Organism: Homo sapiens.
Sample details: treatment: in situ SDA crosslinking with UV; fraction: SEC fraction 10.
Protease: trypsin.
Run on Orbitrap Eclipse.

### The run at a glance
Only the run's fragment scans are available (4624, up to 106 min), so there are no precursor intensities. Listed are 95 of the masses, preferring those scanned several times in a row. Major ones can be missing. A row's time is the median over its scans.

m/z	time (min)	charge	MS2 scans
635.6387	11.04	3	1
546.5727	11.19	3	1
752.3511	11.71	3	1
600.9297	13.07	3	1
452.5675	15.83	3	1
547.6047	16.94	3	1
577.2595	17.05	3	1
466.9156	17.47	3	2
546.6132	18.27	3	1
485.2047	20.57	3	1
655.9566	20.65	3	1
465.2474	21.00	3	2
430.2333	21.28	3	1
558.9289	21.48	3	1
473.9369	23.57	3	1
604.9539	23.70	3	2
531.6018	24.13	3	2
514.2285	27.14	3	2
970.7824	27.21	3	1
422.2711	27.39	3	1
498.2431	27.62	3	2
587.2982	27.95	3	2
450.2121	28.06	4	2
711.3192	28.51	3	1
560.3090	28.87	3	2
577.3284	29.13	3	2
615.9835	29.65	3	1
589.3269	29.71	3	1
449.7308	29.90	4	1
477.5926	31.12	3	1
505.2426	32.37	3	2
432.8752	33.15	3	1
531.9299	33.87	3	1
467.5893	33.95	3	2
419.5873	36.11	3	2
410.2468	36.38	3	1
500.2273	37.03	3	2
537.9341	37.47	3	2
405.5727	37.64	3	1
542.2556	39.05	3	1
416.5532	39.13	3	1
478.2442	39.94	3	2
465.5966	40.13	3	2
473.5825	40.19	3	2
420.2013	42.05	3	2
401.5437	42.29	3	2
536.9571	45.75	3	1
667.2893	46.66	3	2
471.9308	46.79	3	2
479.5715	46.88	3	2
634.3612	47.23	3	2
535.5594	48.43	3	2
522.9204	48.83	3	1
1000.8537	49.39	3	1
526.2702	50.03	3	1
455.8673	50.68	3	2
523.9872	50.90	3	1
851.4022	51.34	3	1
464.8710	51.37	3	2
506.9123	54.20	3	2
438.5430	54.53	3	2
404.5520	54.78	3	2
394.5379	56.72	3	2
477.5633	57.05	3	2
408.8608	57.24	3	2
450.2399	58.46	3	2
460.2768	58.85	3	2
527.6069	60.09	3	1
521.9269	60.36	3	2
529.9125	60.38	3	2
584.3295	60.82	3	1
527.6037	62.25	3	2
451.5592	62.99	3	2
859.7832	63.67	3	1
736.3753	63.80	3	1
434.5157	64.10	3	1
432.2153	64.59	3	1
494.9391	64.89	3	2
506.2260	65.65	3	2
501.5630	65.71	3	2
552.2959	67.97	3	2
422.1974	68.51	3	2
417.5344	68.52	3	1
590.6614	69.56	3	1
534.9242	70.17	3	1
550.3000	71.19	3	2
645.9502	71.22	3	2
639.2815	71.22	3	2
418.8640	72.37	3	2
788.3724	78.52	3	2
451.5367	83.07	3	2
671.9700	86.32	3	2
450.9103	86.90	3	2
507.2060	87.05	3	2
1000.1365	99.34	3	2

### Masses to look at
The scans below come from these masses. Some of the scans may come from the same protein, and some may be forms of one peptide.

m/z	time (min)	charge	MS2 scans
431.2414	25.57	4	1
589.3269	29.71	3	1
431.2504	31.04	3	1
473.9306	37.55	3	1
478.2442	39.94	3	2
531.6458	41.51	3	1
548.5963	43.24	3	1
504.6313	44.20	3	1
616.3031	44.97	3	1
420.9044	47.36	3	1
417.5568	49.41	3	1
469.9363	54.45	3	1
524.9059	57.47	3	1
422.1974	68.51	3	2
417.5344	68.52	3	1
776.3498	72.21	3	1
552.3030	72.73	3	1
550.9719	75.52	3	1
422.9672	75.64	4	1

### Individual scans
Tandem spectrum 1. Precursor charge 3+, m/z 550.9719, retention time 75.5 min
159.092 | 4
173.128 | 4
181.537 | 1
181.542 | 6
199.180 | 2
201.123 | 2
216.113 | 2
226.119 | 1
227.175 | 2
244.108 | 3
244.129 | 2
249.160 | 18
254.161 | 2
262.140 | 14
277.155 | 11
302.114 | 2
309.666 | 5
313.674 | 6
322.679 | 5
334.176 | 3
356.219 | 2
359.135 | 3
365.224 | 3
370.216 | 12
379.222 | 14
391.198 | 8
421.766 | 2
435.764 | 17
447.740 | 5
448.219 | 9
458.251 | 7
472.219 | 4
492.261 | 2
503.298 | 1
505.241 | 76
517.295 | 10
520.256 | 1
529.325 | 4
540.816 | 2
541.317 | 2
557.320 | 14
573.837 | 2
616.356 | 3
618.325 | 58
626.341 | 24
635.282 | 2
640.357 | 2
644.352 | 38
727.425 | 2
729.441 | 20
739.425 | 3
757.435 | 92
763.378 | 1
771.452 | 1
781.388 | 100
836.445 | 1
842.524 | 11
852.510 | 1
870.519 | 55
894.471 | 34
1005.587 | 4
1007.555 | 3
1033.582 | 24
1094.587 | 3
Sequence: RPFGVSLLYIGWDK (99%)
Protein: Proteasome subunit alpha type-4 (PSMA4, P25789)
Fragment ions: 262.140 [y2], 448.219 [y3], 505.241 [y4], 618.325 [y5], 309.666 [y5++], 781.388 [y6], 391.198 [y6++], 894.471 [y7], 447.740 [y7++], 1007.555 [y8], 1094.587 [y9], 254.161 [b2], 458.251 [b4], 557.320 [b5], 644.352 [b6], 322.679 [b6++], 757.435 [b7], 379.222 [b7++], 870.519 [b8], 435.764 [b8++], 1033.582 [b9], 517.295 [b9++], 573.837 [b10++], 244.129 [y2-H2O], 763.378 [y6-H2O], 626.341 [b6-H2O], 313.674 [b6-H2O++], 739.425 [b7-H2O], 370.216 [b7-H2O++], 852.510 [b8-H2O], 529.325 [a5], 616.356 [a6], 729.441 [a7], 842.524 [a8], 1005.587 [a9], 173.128 [internal SL-CO], 199.180 [internal LL-CO], 201.123 [internal SL], 216.113 [internal GW-CO], 227.175 [internal LL], 244.108 [internal GW], 249.160 [internal LY-CO], 277.155 [internal LY], 302.114 [internal WD], 334.176 [internal YIG], 359.135 [internal GWD], 472.219 [internal IGWD], 520.256 [internal YIGW], 159.092 [imm. W]

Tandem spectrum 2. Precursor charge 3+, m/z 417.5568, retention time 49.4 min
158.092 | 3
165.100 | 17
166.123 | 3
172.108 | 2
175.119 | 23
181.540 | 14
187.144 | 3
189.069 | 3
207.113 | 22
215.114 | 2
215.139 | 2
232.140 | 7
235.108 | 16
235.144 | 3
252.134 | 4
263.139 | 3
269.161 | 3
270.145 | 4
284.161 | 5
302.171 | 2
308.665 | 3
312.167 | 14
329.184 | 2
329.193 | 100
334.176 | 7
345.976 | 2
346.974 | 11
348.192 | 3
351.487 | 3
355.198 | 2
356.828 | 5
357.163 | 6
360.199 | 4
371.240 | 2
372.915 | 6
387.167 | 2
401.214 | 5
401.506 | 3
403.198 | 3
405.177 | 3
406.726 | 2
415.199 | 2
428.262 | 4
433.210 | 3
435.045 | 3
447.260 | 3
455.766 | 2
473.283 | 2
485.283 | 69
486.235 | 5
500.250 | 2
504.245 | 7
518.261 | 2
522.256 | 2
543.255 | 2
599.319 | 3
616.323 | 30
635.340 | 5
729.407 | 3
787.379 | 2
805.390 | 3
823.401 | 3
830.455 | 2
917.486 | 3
Sequence: AYVSTLMGVPGR (99%)
Protein: Eukaryotic translation initiation factor 3 subunit F (EIF3F, O00303)
Fragment ions: 175.119 [y1], 232.140 [y2], 329.193 [y3], 165.100 [y3++], 428.262 [y4], 485.283 [y5], 616.323 [y6], 308.665 [y6++], 729.407 [y7], 830.455 [y8], 917.486 [y9], 235.108 [b2], 334.176 [b3], 522.256 [b5], 635.340 [b6], 823.401 [b8], 158.092 [y1-NH3], 215.114 [y2-NH3], 312.167 [y3-NH3], 406.726 [y8-H2O++], 403.198 [b4-H2O], 504.245 [b5-H2O], 805.390 [b8-H2O], 207.113 [a2], 187.144 [internal TL-CO], 189.069 [internal MG], 215.139 [internal TL], 235.144 [internal YV-CO], 263.139 [internal YV], 284.161 [internal STL-H2O], 302.171 [internal STL], 433.210 [internal STLM]

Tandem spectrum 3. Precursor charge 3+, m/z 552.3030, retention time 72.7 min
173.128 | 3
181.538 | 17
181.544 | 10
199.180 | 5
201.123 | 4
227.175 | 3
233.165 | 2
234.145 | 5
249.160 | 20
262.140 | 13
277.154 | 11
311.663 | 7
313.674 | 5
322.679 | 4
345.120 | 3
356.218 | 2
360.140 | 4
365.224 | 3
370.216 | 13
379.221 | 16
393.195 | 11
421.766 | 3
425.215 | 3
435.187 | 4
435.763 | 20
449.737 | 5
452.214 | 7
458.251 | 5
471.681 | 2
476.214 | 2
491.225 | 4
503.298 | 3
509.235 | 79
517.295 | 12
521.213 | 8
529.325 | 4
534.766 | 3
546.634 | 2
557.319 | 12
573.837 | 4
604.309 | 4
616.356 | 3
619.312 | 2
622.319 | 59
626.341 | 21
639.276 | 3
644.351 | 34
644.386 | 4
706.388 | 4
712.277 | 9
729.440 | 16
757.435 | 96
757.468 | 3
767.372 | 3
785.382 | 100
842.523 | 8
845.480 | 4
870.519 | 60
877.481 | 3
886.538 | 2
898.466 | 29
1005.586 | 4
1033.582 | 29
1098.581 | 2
Against scan 1, this peptide measures about 3.99 Da heavier. Shared peaks include scan 1's b7, b7++, b8, b8++, b9, b9++, b10++ and y2. Shifted by that mass, divided by the ion's charge: scan 1's y3 to 452.214, y4 to 509.235, y5 to 622.319, y5++ to 311.663, y6 to 785.382.
Sequence: RPFGVSLLYIGW[+3.9949]DK (90%)
Protein: Proteasome subunit alpha type-4 (PSMA4, P25789)
Fragment ions: 262.140 [y2], 452.214 [y3], 509.235 [y4], 622.319 [y5], 311.663 [y5++], 785.382 [y6], 393.195 [y6++], 898.466 [y7], 449.737 [y7++], 1098.581 [y9], 458.251 [b4], 557.319 [b5], 644.351 [b6], 322.679 [b6++], 757.435 [b7], 379.221 [b7++], 870.519 [b8], 435.763 [b8++], 1033.582 [b9], 517.295 [b9++], 573.837 [b10++], 435.187 [y3-NH3], 491.225 [y4-H2O], 604.309 [y5-H2O], 767.372 [y6-H2O], 626.341 [b6-H2O], 313.674 [b6-H2O++], 370.216 [b7-H2O++], 529.325 [a5], 616.356 [a6], 729.440 [a7], 842.523 [a8], 1005.586 [a9], 173.128 [internal SL-CO], 199.180 [internal LL-CO], 201.123 [internal SL], 227.175 [internal LL], 249.160 [internal LY-CO], 277.154 [internal LY], 476.214 [internal IGW[+3.9949]D]

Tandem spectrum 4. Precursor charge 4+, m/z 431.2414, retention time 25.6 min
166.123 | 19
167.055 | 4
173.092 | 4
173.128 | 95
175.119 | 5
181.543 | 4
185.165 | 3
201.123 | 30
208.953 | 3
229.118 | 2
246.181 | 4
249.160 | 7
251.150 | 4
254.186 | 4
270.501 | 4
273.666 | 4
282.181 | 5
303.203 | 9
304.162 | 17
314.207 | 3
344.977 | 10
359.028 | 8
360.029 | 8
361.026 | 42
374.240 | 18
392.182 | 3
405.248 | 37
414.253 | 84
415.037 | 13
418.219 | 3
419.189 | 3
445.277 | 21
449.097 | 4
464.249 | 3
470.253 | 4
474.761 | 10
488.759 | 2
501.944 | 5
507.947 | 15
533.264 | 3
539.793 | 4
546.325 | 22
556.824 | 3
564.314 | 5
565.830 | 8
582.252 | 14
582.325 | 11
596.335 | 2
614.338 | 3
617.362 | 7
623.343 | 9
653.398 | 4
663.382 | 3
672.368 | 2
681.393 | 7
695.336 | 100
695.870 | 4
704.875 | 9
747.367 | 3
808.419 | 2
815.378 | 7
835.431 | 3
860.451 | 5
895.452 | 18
Sequence: no reliable match

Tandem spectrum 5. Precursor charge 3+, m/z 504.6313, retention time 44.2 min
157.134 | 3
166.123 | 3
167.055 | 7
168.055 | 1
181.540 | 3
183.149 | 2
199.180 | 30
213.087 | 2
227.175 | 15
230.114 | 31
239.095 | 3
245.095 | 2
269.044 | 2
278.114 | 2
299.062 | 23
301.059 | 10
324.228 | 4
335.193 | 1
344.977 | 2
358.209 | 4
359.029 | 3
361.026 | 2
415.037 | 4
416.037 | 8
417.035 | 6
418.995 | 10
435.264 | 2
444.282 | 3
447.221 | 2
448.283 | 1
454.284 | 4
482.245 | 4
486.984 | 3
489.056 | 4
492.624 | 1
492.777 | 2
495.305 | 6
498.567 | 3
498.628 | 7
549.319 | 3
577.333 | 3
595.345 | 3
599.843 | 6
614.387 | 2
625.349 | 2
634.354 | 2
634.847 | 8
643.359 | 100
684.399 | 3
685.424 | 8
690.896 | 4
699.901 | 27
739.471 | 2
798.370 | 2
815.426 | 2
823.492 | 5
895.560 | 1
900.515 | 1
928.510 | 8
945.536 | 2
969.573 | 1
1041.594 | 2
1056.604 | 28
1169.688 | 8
Sequence: ILSTIDRELLKPN (99%)
Protein: 26S proteasome regulatory subunit 6B (PSMC4, P43686)
Fragment ions: 230.114 [y2], 358.209 [y3], 435.264 [y7++], 492.777 [y8++], 549.319 [y9++], 599.843 [y10++], 699.901 [y12++], 227.175 [b2], 928.510 [b8], 1041.594 [b9], 213.087 [y2-NH3], 634.354 [y11-H2O++], 634.847 [y11-NH3++], 690.896 [y12-H2O++], 199.180 [a2], 900.515 [a8], 498.628 [precursor-H2O+++]

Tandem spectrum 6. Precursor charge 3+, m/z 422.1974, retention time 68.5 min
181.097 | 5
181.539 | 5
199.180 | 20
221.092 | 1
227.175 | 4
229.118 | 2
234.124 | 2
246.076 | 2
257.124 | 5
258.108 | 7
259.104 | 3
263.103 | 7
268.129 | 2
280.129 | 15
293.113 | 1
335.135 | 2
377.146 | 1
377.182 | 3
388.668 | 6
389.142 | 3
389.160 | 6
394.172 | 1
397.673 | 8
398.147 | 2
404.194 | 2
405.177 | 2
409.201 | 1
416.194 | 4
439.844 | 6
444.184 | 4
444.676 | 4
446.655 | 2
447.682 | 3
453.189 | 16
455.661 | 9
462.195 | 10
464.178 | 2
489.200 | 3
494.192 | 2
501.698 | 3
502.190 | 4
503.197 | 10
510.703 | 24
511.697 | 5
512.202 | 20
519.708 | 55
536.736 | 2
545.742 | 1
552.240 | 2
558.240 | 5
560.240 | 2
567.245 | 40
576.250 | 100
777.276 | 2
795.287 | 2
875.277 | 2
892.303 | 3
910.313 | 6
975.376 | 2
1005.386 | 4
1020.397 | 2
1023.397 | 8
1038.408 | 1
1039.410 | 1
Sequence: unassigned

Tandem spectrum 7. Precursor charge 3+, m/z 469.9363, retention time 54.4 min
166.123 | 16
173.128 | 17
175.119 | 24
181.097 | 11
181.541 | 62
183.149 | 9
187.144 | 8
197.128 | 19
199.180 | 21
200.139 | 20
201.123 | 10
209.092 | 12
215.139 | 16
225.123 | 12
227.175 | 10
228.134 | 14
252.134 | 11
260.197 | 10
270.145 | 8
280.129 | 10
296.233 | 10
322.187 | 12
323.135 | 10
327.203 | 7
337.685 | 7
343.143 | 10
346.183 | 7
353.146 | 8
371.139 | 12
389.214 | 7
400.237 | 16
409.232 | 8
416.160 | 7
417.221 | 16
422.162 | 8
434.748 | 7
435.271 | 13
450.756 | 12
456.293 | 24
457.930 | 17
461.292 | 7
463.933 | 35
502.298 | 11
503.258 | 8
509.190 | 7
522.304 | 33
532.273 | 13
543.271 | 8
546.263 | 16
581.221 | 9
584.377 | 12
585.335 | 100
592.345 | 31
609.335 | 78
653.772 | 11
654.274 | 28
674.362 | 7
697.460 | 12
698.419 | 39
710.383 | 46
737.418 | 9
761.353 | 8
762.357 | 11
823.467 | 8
Sequence: RLSVELTSSLFR (99%)
Protein: Catenin beta-1 (CTNNB1, P35222)
Fragment ions: 175.119 [y1], 322.187 [y2], 435.271 [y3], 522.304 [y4], 609.335 [y5], 710.383 [y6], 823.467 [y7], 456.293 [b4], 585.335 [b5], 698.419 [b6], 400.237 [b7++], 434.748 [b8-H2O++], 463.933 [precursor-H2O+++], 173.128 [internal LS-CO], 187.144 [internal LT-CO], 197.128 [internal LT-H2O], 201.123 [internal LS], 215.139 [internal LT]
Probable second peptide in the scan: NLVAFVSQEAGNR, charge 3, m/z 468.91; its peaks: 228.134 [b2], 327.203 [b3], 346.183 [y3], 417.221 [y4], 546.263 [y5], 761.353 [y7]

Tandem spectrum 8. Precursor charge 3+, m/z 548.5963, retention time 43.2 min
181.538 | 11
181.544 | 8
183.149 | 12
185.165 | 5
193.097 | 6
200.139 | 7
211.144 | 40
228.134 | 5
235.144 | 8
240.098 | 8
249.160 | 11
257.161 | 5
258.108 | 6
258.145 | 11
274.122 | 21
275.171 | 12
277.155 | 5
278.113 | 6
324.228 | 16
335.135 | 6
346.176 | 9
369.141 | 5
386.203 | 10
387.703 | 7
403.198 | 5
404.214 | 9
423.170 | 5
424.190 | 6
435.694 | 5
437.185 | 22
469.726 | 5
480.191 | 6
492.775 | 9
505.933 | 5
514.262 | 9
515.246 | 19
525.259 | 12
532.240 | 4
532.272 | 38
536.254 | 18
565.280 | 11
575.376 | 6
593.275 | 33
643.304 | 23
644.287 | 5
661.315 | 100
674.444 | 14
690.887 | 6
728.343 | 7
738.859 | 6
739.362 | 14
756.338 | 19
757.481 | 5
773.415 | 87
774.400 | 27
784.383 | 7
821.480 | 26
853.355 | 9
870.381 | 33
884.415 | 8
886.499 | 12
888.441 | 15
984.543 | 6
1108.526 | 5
Sequence: LC[+57.0215]YVGYNIEQEQK (99%)
Protein: Actin-related protein 2 (ACTR2, P61160)
Fragment ions: 275.171 [y2], 404.214 [y3], 532.272 [y4], 661.315 [y5], 774.400 [y6], 387.703 [y6++], 888.441 [y7], 1108.526 [y9], 274.122 [b2], 437.185 [b3], 536.254 [b4], 593.275 [b5], 756.338 [b6], 870.381 [b7], 257.161 [y2-H2O], 258.145 [y2-NH3], 386.203 [y3-H2O], 514.262 [y4-H2O], 515.246 [y4-NH3], 643.304 [y5-H2O], 644.287 [y5-NH3], 853.355 [b7-NH3], 565.280 [a5], 728.343 [a6], 200.139 [internal NI-CO], 228.134 [internal NI], 240.098 [internal EQ-H2O], 258.108 [internal EQ], 278.113 [internal YN], 335.135 [internal GYN], 423.170 [internal C[+57.0215]YV], 480.191 [internal C[+57.0215]YVG]

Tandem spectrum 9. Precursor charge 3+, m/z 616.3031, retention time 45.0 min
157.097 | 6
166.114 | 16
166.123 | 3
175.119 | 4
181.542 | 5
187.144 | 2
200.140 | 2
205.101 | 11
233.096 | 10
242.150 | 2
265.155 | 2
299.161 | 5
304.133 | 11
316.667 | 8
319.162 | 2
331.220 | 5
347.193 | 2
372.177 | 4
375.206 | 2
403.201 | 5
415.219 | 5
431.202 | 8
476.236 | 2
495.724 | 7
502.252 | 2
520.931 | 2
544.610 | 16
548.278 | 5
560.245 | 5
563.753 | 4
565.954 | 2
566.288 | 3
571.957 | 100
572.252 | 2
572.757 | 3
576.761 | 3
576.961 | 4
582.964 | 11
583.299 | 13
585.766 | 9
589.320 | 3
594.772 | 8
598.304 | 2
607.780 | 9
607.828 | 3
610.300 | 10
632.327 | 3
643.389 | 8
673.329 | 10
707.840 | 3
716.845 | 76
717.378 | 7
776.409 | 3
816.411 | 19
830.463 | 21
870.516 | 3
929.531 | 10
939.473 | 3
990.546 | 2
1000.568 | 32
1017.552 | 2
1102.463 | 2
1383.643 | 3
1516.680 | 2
Sequence: none found

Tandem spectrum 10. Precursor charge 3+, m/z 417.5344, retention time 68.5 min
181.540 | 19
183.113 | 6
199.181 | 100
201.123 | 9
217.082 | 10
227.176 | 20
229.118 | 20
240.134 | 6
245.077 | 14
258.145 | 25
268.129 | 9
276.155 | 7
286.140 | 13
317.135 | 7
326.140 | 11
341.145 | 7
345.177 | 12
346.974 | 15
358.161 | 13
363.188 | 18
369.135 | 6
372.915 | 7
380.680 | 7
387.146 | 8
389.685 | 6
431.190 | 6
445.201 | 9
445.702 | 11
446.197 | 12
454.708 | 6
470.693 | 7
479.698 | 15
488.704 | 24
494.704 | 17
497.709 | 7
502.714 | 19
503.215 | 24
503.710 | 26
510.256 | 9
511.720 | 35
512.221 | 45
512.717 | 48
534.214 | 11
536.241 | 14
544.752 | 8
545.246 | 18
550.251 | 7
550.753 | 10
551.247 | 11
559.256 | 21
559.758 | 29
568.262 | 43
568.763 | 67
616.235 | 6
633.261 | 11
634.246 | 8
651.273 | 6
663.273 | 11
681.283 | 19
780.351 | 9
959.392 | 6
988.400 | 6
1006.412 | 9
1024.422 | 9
Sequence: LLDEVFFSEK with an aluminium ion in place of three protons (+23.958 Da) (unlocalised) (90%)
Protein: Proteasome subunit alpha type-4 (PSMA4, P25789)
Fragment ions: 387.146 [y3], 534.214 [y4], 681.283 [y5], 341.145 [y5++], 780.351 [y6], 1024.422 [y8], 512.717 [y8++], 227.176 [b2], 369.135 [y3-H2O], 663.273 [y5-H2O], 446.197 [y7-H2O++], 1006.412 [y8-H2O], 503.710 [y8-H2O++], 199.181 [a2], 358.161 [internal LDE]

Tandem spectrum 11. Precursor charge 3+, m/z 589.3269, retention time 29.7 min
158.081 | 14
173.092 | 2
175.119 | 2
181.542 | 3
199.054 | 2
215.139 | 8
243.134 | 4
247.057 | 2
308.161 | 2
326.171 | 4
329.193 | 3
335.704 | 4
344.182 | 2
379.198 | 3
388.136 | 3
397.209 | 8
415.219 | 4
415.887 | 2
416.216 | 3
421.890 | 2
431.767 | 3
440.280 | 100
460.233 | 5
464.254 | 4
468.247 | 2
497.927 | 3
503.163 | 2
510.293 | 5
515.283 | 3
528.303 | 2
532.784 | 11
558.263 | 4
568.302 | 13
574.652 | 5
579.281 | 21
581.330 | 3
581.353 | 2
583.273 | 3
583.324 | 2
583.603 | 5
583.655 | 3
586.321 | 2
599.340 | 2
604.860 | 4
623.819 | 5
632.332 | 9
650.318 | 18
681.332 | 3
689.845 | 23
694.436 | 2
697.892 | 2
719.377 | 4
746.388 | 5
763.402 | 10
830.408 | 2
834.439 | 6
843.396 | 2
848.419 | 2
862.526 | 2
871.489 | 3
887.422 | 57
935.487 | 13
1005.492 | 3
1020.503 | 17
Sequence: TNRADTLDPALLRPGR (85%)
Protein: 26S proteasome regulatory subunit 6B (PSMC4, P43686)
Fragment ions: 175.119 [y1], 329.193 [y3], 440.280 [y8++], 604.860 [y11++], 697.892 [y13++], 558.263 [b5], 887.422 [b8], 581.353 [y5-NH3], 694.436 [y6-NH3], 862.526 [y8-NH3], 431.767 [y8-NH3++], 583.324 [precursor-H2O+++], 583.655 [precursor-NH3+++], 215.139 [internal TL], 326.171 [internal LDP], 397.209 [internal LDPA]

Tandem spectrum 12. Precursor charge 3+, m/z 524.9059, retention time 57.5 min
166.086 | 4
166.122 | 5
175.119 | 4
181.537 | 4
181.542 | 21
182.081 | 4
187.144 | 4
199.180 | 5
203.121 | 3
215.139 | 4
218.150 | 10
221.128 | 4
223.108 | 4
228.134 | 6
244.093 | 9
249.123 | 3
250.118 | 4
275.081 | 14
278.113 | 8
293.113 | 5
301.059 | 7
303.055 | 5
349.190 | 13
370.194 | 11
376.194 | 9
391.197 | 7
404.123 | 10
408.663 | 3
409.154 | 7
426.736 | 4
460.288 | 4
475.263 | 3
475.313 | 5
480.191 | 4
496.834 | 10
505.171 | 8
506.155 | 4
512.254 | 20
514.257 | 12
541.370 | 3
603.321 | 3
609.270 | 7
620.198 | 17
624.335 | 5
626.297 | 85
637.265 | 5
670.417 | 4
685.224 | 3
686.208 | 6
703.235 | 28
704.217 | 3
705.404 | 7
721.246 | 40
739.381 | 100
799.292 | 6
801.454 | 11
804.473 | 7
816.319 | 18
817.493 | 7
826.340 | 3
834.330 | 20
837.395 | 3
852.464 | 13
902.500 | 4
Sequence: NC[+57.0215]ETDTLINYMAK (99%)
Protein: Protein transport protein Sec24C (SEC24C, P53992)
Fragment ions: 218.150 [y2], 349.190 [y3], 512.254 [y4], 626.297 [y5], 739.381 [y6], 370.194 [y6++], 852.464 [y7], 426.736 [y7++], 275.081 [b2], 404.123 [b3], 505.171 [b4], 620.198 [b5], 721.246 [b6], 834.330 [b7], 609.270 [y5-NH3], 703.235 [b6-H2O], 704.217 [b6-NH3], 816.319 [b7-H2O], 187.144 [internal TL-CO], 215.139 [internal TL], 228.134 [internal IN], 250.118 [internal NY-CO], 278.113 [internal NY], 391.197 [internal INY], 409.154 [internal NYM], 480.191 [internal NYMA], 506.155 [internal C[+57.0215]ETD]

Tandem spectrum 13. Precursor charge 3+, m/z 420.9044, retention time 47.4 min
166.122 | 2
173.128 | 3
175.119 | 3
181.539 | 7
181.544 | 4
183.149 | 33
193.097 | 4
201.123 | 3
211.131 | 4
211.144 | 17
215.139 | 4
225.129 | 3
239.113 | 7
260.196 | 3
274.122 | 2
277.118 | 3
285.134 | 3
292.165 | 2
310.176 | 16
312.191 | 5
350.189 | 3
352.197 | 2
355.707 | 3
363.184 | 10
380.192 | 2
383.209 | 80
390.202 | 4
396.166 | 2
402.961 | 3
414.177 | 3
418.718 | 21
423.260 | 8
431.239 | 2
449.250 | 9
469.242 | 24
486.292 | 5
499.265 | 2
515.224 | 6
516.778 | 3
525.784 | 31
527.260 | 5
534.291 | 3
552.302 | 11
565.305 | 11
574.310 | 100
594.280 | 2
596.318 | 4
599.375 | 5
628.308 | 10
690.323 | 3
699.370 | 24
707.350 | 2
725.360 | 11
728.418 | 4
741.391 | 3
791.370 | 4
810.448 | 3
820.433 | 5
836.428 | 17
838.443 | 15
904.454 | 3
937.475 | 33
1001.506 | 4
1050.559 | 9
Sequence: LPLTHFELYK (99%)
Protein: 26S proteasome regulatory subunit 6B (PSMC4, P43686)
Fragment ions: 310.176 [y2], 423.260 [y3], 552.302 [y4], 699.370 [y5], 350.189 [y5++], 836.428 [y6], 418.718 [y6++], 937.475 [y7], 469.242 [y7++], 1050.559 [y8], 525.784 [y8++], 574.310 [y9++], 383.209 [y9+++], 211.144 [b2], 838.443 [b7], 292.165 [y2-H2O], 534.291 [y4-H2O], 516.778 [y8-H2O++], 565.305 [y9-H2O++], 820.433 [b7-H2O], 183.149 [a2], 810.448 [a7], 215.139 [internal LT], 239.113 [internal TH], 277.118 [internal FE], 285.134 [internal HF], 312.191 [internal PLT], 352.197 [internal LTH], 390.202 [internal FEL], 396.166 [internal HFE-H2O], 414.177 [internal HFE], 449.250 [internal PLTH], 499.265 [internal LTHF], 515.224 [internal THFE], 527.260 [internal HFEL], 596.318 [internal PLTHF], 725.360 [internal PLTHFE]

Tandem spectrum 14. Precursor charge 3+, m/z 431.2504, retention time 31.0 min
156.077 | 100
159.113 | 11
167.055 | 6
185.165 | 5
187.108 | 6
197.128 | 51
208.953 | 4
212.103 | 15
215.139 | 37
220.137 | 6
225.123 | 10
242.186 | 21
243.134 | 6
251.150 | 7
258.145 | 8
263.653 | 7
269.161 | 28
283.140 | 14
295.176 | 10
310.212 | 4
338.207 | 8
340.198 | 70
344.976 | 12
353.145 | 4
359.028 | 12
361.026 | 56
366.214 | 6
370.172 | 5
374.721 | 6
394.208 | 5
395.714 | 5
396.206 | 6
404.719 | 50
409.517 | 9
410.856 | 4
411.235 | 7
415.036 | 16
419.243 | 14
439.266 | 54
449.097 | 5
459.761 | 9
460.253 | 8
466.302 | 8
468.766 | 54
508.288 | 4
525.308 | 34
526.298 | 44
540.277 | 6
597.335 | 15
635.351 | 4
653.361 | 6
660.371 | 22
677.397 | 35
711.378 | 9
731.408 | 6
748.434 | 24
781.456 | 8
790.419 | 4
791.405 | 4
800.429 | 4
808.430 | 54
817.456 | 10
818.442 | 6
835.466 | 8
Sequence: ELLKPNASVALH (99%)
Protein: 26S proteasome regulatory subunit 6B (PSMC4, P43686)
Fragment ions: 156.077 [y1], 269.161 [y2], 340.198 [y3], 439.266 [y4], 220.137 [y4++], 526.298 [y5], 263.653 [y5++], 597.335 [y6], 711.378 [y7], 808.430 [y8], 404.719 [y8++], 468.766 [y9++], 525.308 [y10++], 243.134 [b2], 251.150 [y2-H2O], 508.288 [y5-H2O], 790.419 [y8-H2O], 791.405 [y8-NH3], 395.714 [y8-H2O++], 396.206 [y8-NH3++], 459.761 [y9-H2O++], 460.253 [y9-NH3++], 225.123 [b2-H2O], 338.207 [b3-H2O], 466.302 [b4-H2O], 677.397 [b6-H2O], 748.434 [b7-H2O], 374.721 [b7-H2O++], 835.466 [b8-H2O], 215.139 [a2], 159.113 [internal SV-CO], 187.108 [internal SV], 212.103 [internal PN], 242.186 [internal LK], 258.145 [internal ASV], 283.140 [internal PNA], 370.172 [internal PNAS], 411.235 [internal KPNA], 540.277 [internal PNASVA]

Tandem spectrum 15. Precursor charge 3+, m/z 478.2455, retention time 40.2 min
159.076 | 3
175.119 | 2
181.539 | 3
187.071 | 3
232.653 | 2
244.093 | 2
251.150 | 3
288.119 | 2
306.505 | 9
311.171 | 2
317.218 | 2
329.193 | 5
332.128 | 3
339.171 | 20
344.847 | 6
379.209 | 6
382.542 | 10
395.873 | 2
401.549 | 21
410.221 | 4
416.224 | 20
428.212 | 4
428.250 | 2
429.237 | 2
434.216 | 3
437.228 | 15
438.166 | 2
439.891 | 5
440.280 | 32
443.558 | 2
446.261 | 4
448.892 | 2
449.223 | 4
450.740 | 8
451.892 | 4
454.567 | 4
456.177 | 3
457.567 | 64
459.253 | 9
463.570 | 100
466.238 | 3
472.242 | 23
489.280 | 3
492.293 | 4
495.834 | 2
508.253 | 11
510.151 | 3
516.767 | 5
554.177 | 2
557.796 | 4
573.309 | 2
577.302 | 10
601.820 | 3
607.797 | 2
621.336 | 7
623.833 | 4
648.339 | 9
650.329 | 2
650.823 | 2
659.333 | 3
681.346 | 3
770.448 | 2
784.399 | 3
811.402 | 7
Against scan 11, this peptide measures about 333.24 Da lighter. The peaks in common include scan 11's y1, y3 and y8++. Shifted by that mass: scan 11's b8 to 554.177 (b5 here).
Sequence: ADTLDPALLRPGR with a calcium ion in place of two protons (+37.947 Da); the site is not settled (90%)
Protein: 26S proteasome regulatory subunit 6B (PSMC4, P43686)
Fragment ions: 175.119 [y1], 329.193 [y3], 440.280 [y8++], 516.767 [y9++], 573.309 [y10++], 382.542 [y10+++], 623.833 [y11++], 416.224 [y11+++], 681.346 [y12++], 454.567 [y12+++], 187.071 [b2], 288.119 [b3], 554.177 [b5], 508.253 [y9-NH3++], 159.076 [a2], 472.242 [precursor-H2O+++]
Probable second peptide in the scan: IHQIEYAMEAVK, charge 3, m/z 477.91; its peaks: 251.150 [b2], 317.218 [y3], 379.209 [b3], 446.261 [y4], 492.293 [b4], 577.302 [y5], 621.336 [b5], 648.339 [y6], 784.399 [b6], 811.402 [y7]

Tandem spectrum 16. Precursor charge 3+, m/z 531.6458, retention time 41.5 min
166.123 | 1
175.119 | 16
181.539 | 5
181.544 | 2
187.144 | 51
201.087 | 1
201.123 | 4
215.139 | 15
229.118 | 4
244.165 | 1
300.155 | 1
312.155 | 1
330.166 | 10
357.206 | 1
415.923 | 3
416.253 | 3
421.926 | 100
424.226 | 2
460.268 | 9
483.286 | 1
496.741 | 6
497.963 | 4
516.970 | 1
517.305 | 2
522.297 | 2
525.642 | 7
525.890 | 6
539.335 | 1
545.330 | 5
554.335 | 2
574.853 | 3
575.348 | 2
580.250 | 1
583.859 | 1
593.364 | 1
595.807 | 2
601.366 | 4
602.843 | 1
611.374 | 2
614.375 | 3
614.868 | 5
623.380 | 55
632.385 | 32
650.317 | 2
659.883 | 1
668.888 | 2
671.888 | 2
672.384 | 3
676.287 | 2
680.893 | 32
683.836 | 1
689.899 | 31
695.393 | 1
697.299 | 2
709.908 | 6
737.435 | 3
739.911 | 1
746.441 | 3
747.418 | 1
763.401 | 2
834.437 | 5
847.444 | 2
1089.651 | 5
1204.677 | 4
Sequence: TLDPALLRPGRLDR (45%) or TLDPALIRPGRIDR (45%)
These differ only by I and L, which have the same mass.
Protein: 26S proteasome regulatory subunit 6B (PSMC4, P43686) (or a close relative)
Fragment ions, assuming the first: 175.119 [y1], 357.206 [y6++], 583.859 [y10++], 632.385 [y11++], 421.926 [y11+++], 689.899 [y12++], 460.268 [y12+++], 746.441 [y13++], 497.963 [y13+++], 215.139 [b2], 330.166 [b3], 709.908 [b13++], 695.393 [y6-H2O], 483.286 [y8-NH3++], 539.335 [y9-H2O++], 574.853 [y10-H2O++], 575.348 [y10-NH3++], 623.380 [y11-H2O++], 680.893 [y12-H2O++], 737.435 [y13-H2O++], 312.155 [b3-H2O], 187.144 [a2], 525.642 [precursor-H2O+++], 201.123 [internal LD-CO], 229.118 [internal LD]

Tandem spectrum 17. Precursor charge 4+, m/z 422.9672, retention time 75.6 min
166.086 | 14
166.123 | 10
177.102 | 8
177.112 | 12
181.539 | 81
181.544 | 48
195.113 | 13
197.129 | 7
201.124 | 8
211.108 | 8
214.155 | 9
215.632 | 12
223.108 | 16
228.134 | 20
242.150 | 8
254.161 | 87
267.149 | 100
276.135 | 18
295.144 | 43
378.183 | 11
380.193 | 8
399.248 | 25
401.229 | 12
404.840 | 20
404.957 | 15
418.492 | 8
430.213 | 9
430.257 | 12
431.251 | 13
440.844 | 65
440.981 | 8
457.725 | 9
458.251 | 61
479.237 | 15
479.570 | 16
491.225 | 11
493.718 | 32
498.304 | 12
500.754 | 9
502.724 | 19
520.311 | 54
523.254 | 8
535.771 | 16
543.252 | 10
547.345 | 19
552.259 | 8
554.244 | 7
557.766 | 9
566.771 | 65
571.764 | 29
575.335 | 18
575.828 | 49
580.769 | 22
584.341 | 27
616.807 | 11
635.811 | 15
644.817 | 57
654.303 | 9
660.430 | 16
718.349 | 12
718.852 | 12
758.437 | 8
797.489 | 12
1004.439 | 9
Sequence: unassigned

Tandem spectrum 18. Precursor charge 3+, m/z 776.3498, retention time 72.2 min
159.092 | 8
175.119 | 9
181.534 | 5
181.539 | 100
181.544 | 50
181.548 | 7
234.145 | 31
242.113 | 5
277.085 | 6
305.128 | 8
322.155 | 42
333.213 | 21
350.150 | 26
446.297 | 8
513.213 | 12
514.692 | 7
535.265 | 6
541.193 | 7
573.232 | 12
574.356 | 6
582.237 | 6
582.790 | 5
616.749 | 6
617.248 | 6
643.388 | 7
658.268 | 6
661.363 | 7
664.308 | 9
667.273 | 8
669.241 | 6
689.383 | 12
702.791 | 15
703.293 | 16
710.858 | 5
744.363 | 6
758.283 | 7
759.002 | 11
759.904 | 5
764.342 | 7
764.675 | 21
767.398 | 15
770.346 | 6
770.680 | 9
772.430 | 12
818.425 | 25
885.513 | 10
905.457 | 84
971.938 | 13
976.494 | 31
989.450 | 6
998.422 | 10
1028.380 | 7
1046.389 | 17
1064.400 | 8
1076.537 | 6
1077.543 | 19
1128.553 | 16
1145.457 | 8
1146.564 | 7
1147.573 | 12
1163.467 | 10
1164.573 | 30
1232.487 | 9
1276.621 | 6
Sequence: WYYFDDSSVSTASEDQIVSK (99%)
Protein: Ubiquitin carboxyl-terminal hydrolase 15 (USP15, Q9Y4E8)
Fragment ions: 234.145 [y2], 333.213 [y3], 446.297 [y4], 574.356 [y5], 689.383 [y6], 818.425 [y7], 905.457 [y8], 976.494 [y9], 1077.543 [y10], 1164.573 [y11], 582.790 [y11++], 989.450 [y18++], 350.150 [b2], 513.213 [b3], 1064.400 [b8], 1163.467 [b9], 1146.564 [y11-H2O], 1046.389 [b8-H2O], 1145.457 [b9-H2O], 1232.487 [b10-H2O], 322.155 [a2], 770.346 [precursor-H2O+++], 770.680 [precursor-NH3+++], 541.193 [internal YFDD], 159.092 [imm. W]

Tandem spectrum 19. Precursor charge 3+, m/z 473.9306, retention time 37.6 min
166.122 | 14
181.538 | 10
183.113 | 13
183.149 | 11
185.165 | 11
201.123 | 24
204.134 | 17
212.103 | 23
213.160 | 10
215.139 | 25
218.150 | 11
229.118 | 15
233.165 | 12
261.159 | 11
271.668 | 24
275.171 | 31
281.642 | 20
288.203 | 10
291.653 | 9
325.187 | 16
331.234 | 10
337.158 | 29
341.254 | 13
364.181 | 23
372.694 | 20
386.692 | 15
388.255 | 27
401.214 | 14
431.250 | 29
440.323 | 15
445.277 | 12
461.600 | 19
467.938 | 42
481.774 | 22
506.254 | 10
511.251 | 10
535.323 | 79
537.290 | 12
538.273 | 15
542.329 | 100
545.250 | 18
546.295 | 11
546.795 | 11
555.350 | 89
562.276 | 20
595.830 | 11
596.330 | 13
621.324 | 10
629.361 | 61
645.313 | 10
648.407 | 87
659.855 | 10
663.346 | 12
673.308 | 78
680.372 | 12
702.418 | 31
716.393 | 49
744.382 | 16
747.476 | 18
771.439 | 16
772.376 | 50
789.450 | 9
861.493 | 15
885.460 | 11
Sequence: VREC[+57.0215]QVLFLAGK (99%)
Protein: E3 ubiquitin-protein ligase UBR2 (UBR2, Q8IWV8)
Fragment ions: 204.134 [y2], 275.171 [y3], 388.255 [y4], 535.323 [y5], 648.407 [y6], 747.476 [y7], 545.250 [b4], 673.308 [b5], 337.158 [b5++], 772.376 [b6], 386.692 [b6++], 885.460 [b7], 645.313 [a5], 744.382 [a6], 445.277 [internal LFLA]

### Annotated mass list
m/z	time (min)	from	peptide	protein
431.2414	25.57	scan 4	unknown	-
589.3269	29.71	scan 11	TNRADTLDPALLRPGR	PSMC4
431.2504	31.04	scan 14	ELLKPNASVALH	PSMC4
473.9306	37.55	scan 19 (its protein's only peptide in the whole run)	VREC[+57.0215]QVLFLAGK	UBR2 (rests on one peptide)
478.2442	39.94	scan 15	ADTLDPALLRPGR with a calcium ion in place of two protons (+37.947 Da) (unlocalised)	PSMC4
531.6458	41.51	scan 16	TLDPALLRPGRLDR (I or L uncertain)	PSMC4 (or a close relative)
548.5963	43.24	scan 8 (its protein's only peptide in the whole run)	LC[+57.0215]YVGYNIEQEQK	ACTR2 (rests on one peptide)
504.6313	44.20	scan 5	ILSTIDRELLKPN	PSMC4
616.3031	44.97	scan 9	unknown	-
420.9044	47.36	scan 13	LPLTHFELYK	PSMC4
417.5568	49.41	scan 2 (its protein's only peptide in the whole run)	AYVSTLMGVPGR	EIF3F (rests on one peptide)
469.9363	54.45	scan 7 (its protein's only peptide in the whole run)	RLSVELTSSLFR	CTNNB1 (rests on one peptide)
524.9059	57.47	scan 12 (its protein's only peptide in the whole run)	NC[+57.0215]ETDTLINYMAK	SEC24C (rests on one peptide)
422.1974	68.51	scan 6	unknown	-
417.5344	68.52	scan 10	LLDEVFFSEK with an aluminium ion in place of three protons (+23.958 Da); the site is not settled	PSMA4
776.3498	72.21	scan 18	WYYFDDSSVSTASEDQIVSK	USP15
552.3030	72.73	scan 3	RPFGVSLLYIGW[+3.9949]DK	PSMA4
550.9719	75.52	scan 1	RPFGVSLLYIGWDK	PSMA4
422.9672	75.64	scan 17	unknown	-

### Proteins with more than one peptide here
- Scans 1, 3 and 10: 2 peptides of Proteasome subunit alpha type-4 (PSMA4, P25789). These scans cover residues 55-64 and 128-141 of its 261 residues.
- Scans 5, 11, 13, 14, 15 and 16: 6 peptides of 26S proteasome regulatory subunit 6B (PSMC4, P43686). These scans cover residues 115-133, 183-192 and 311-329 of its 418 residues. 1 of the peptides could also come from a close relative.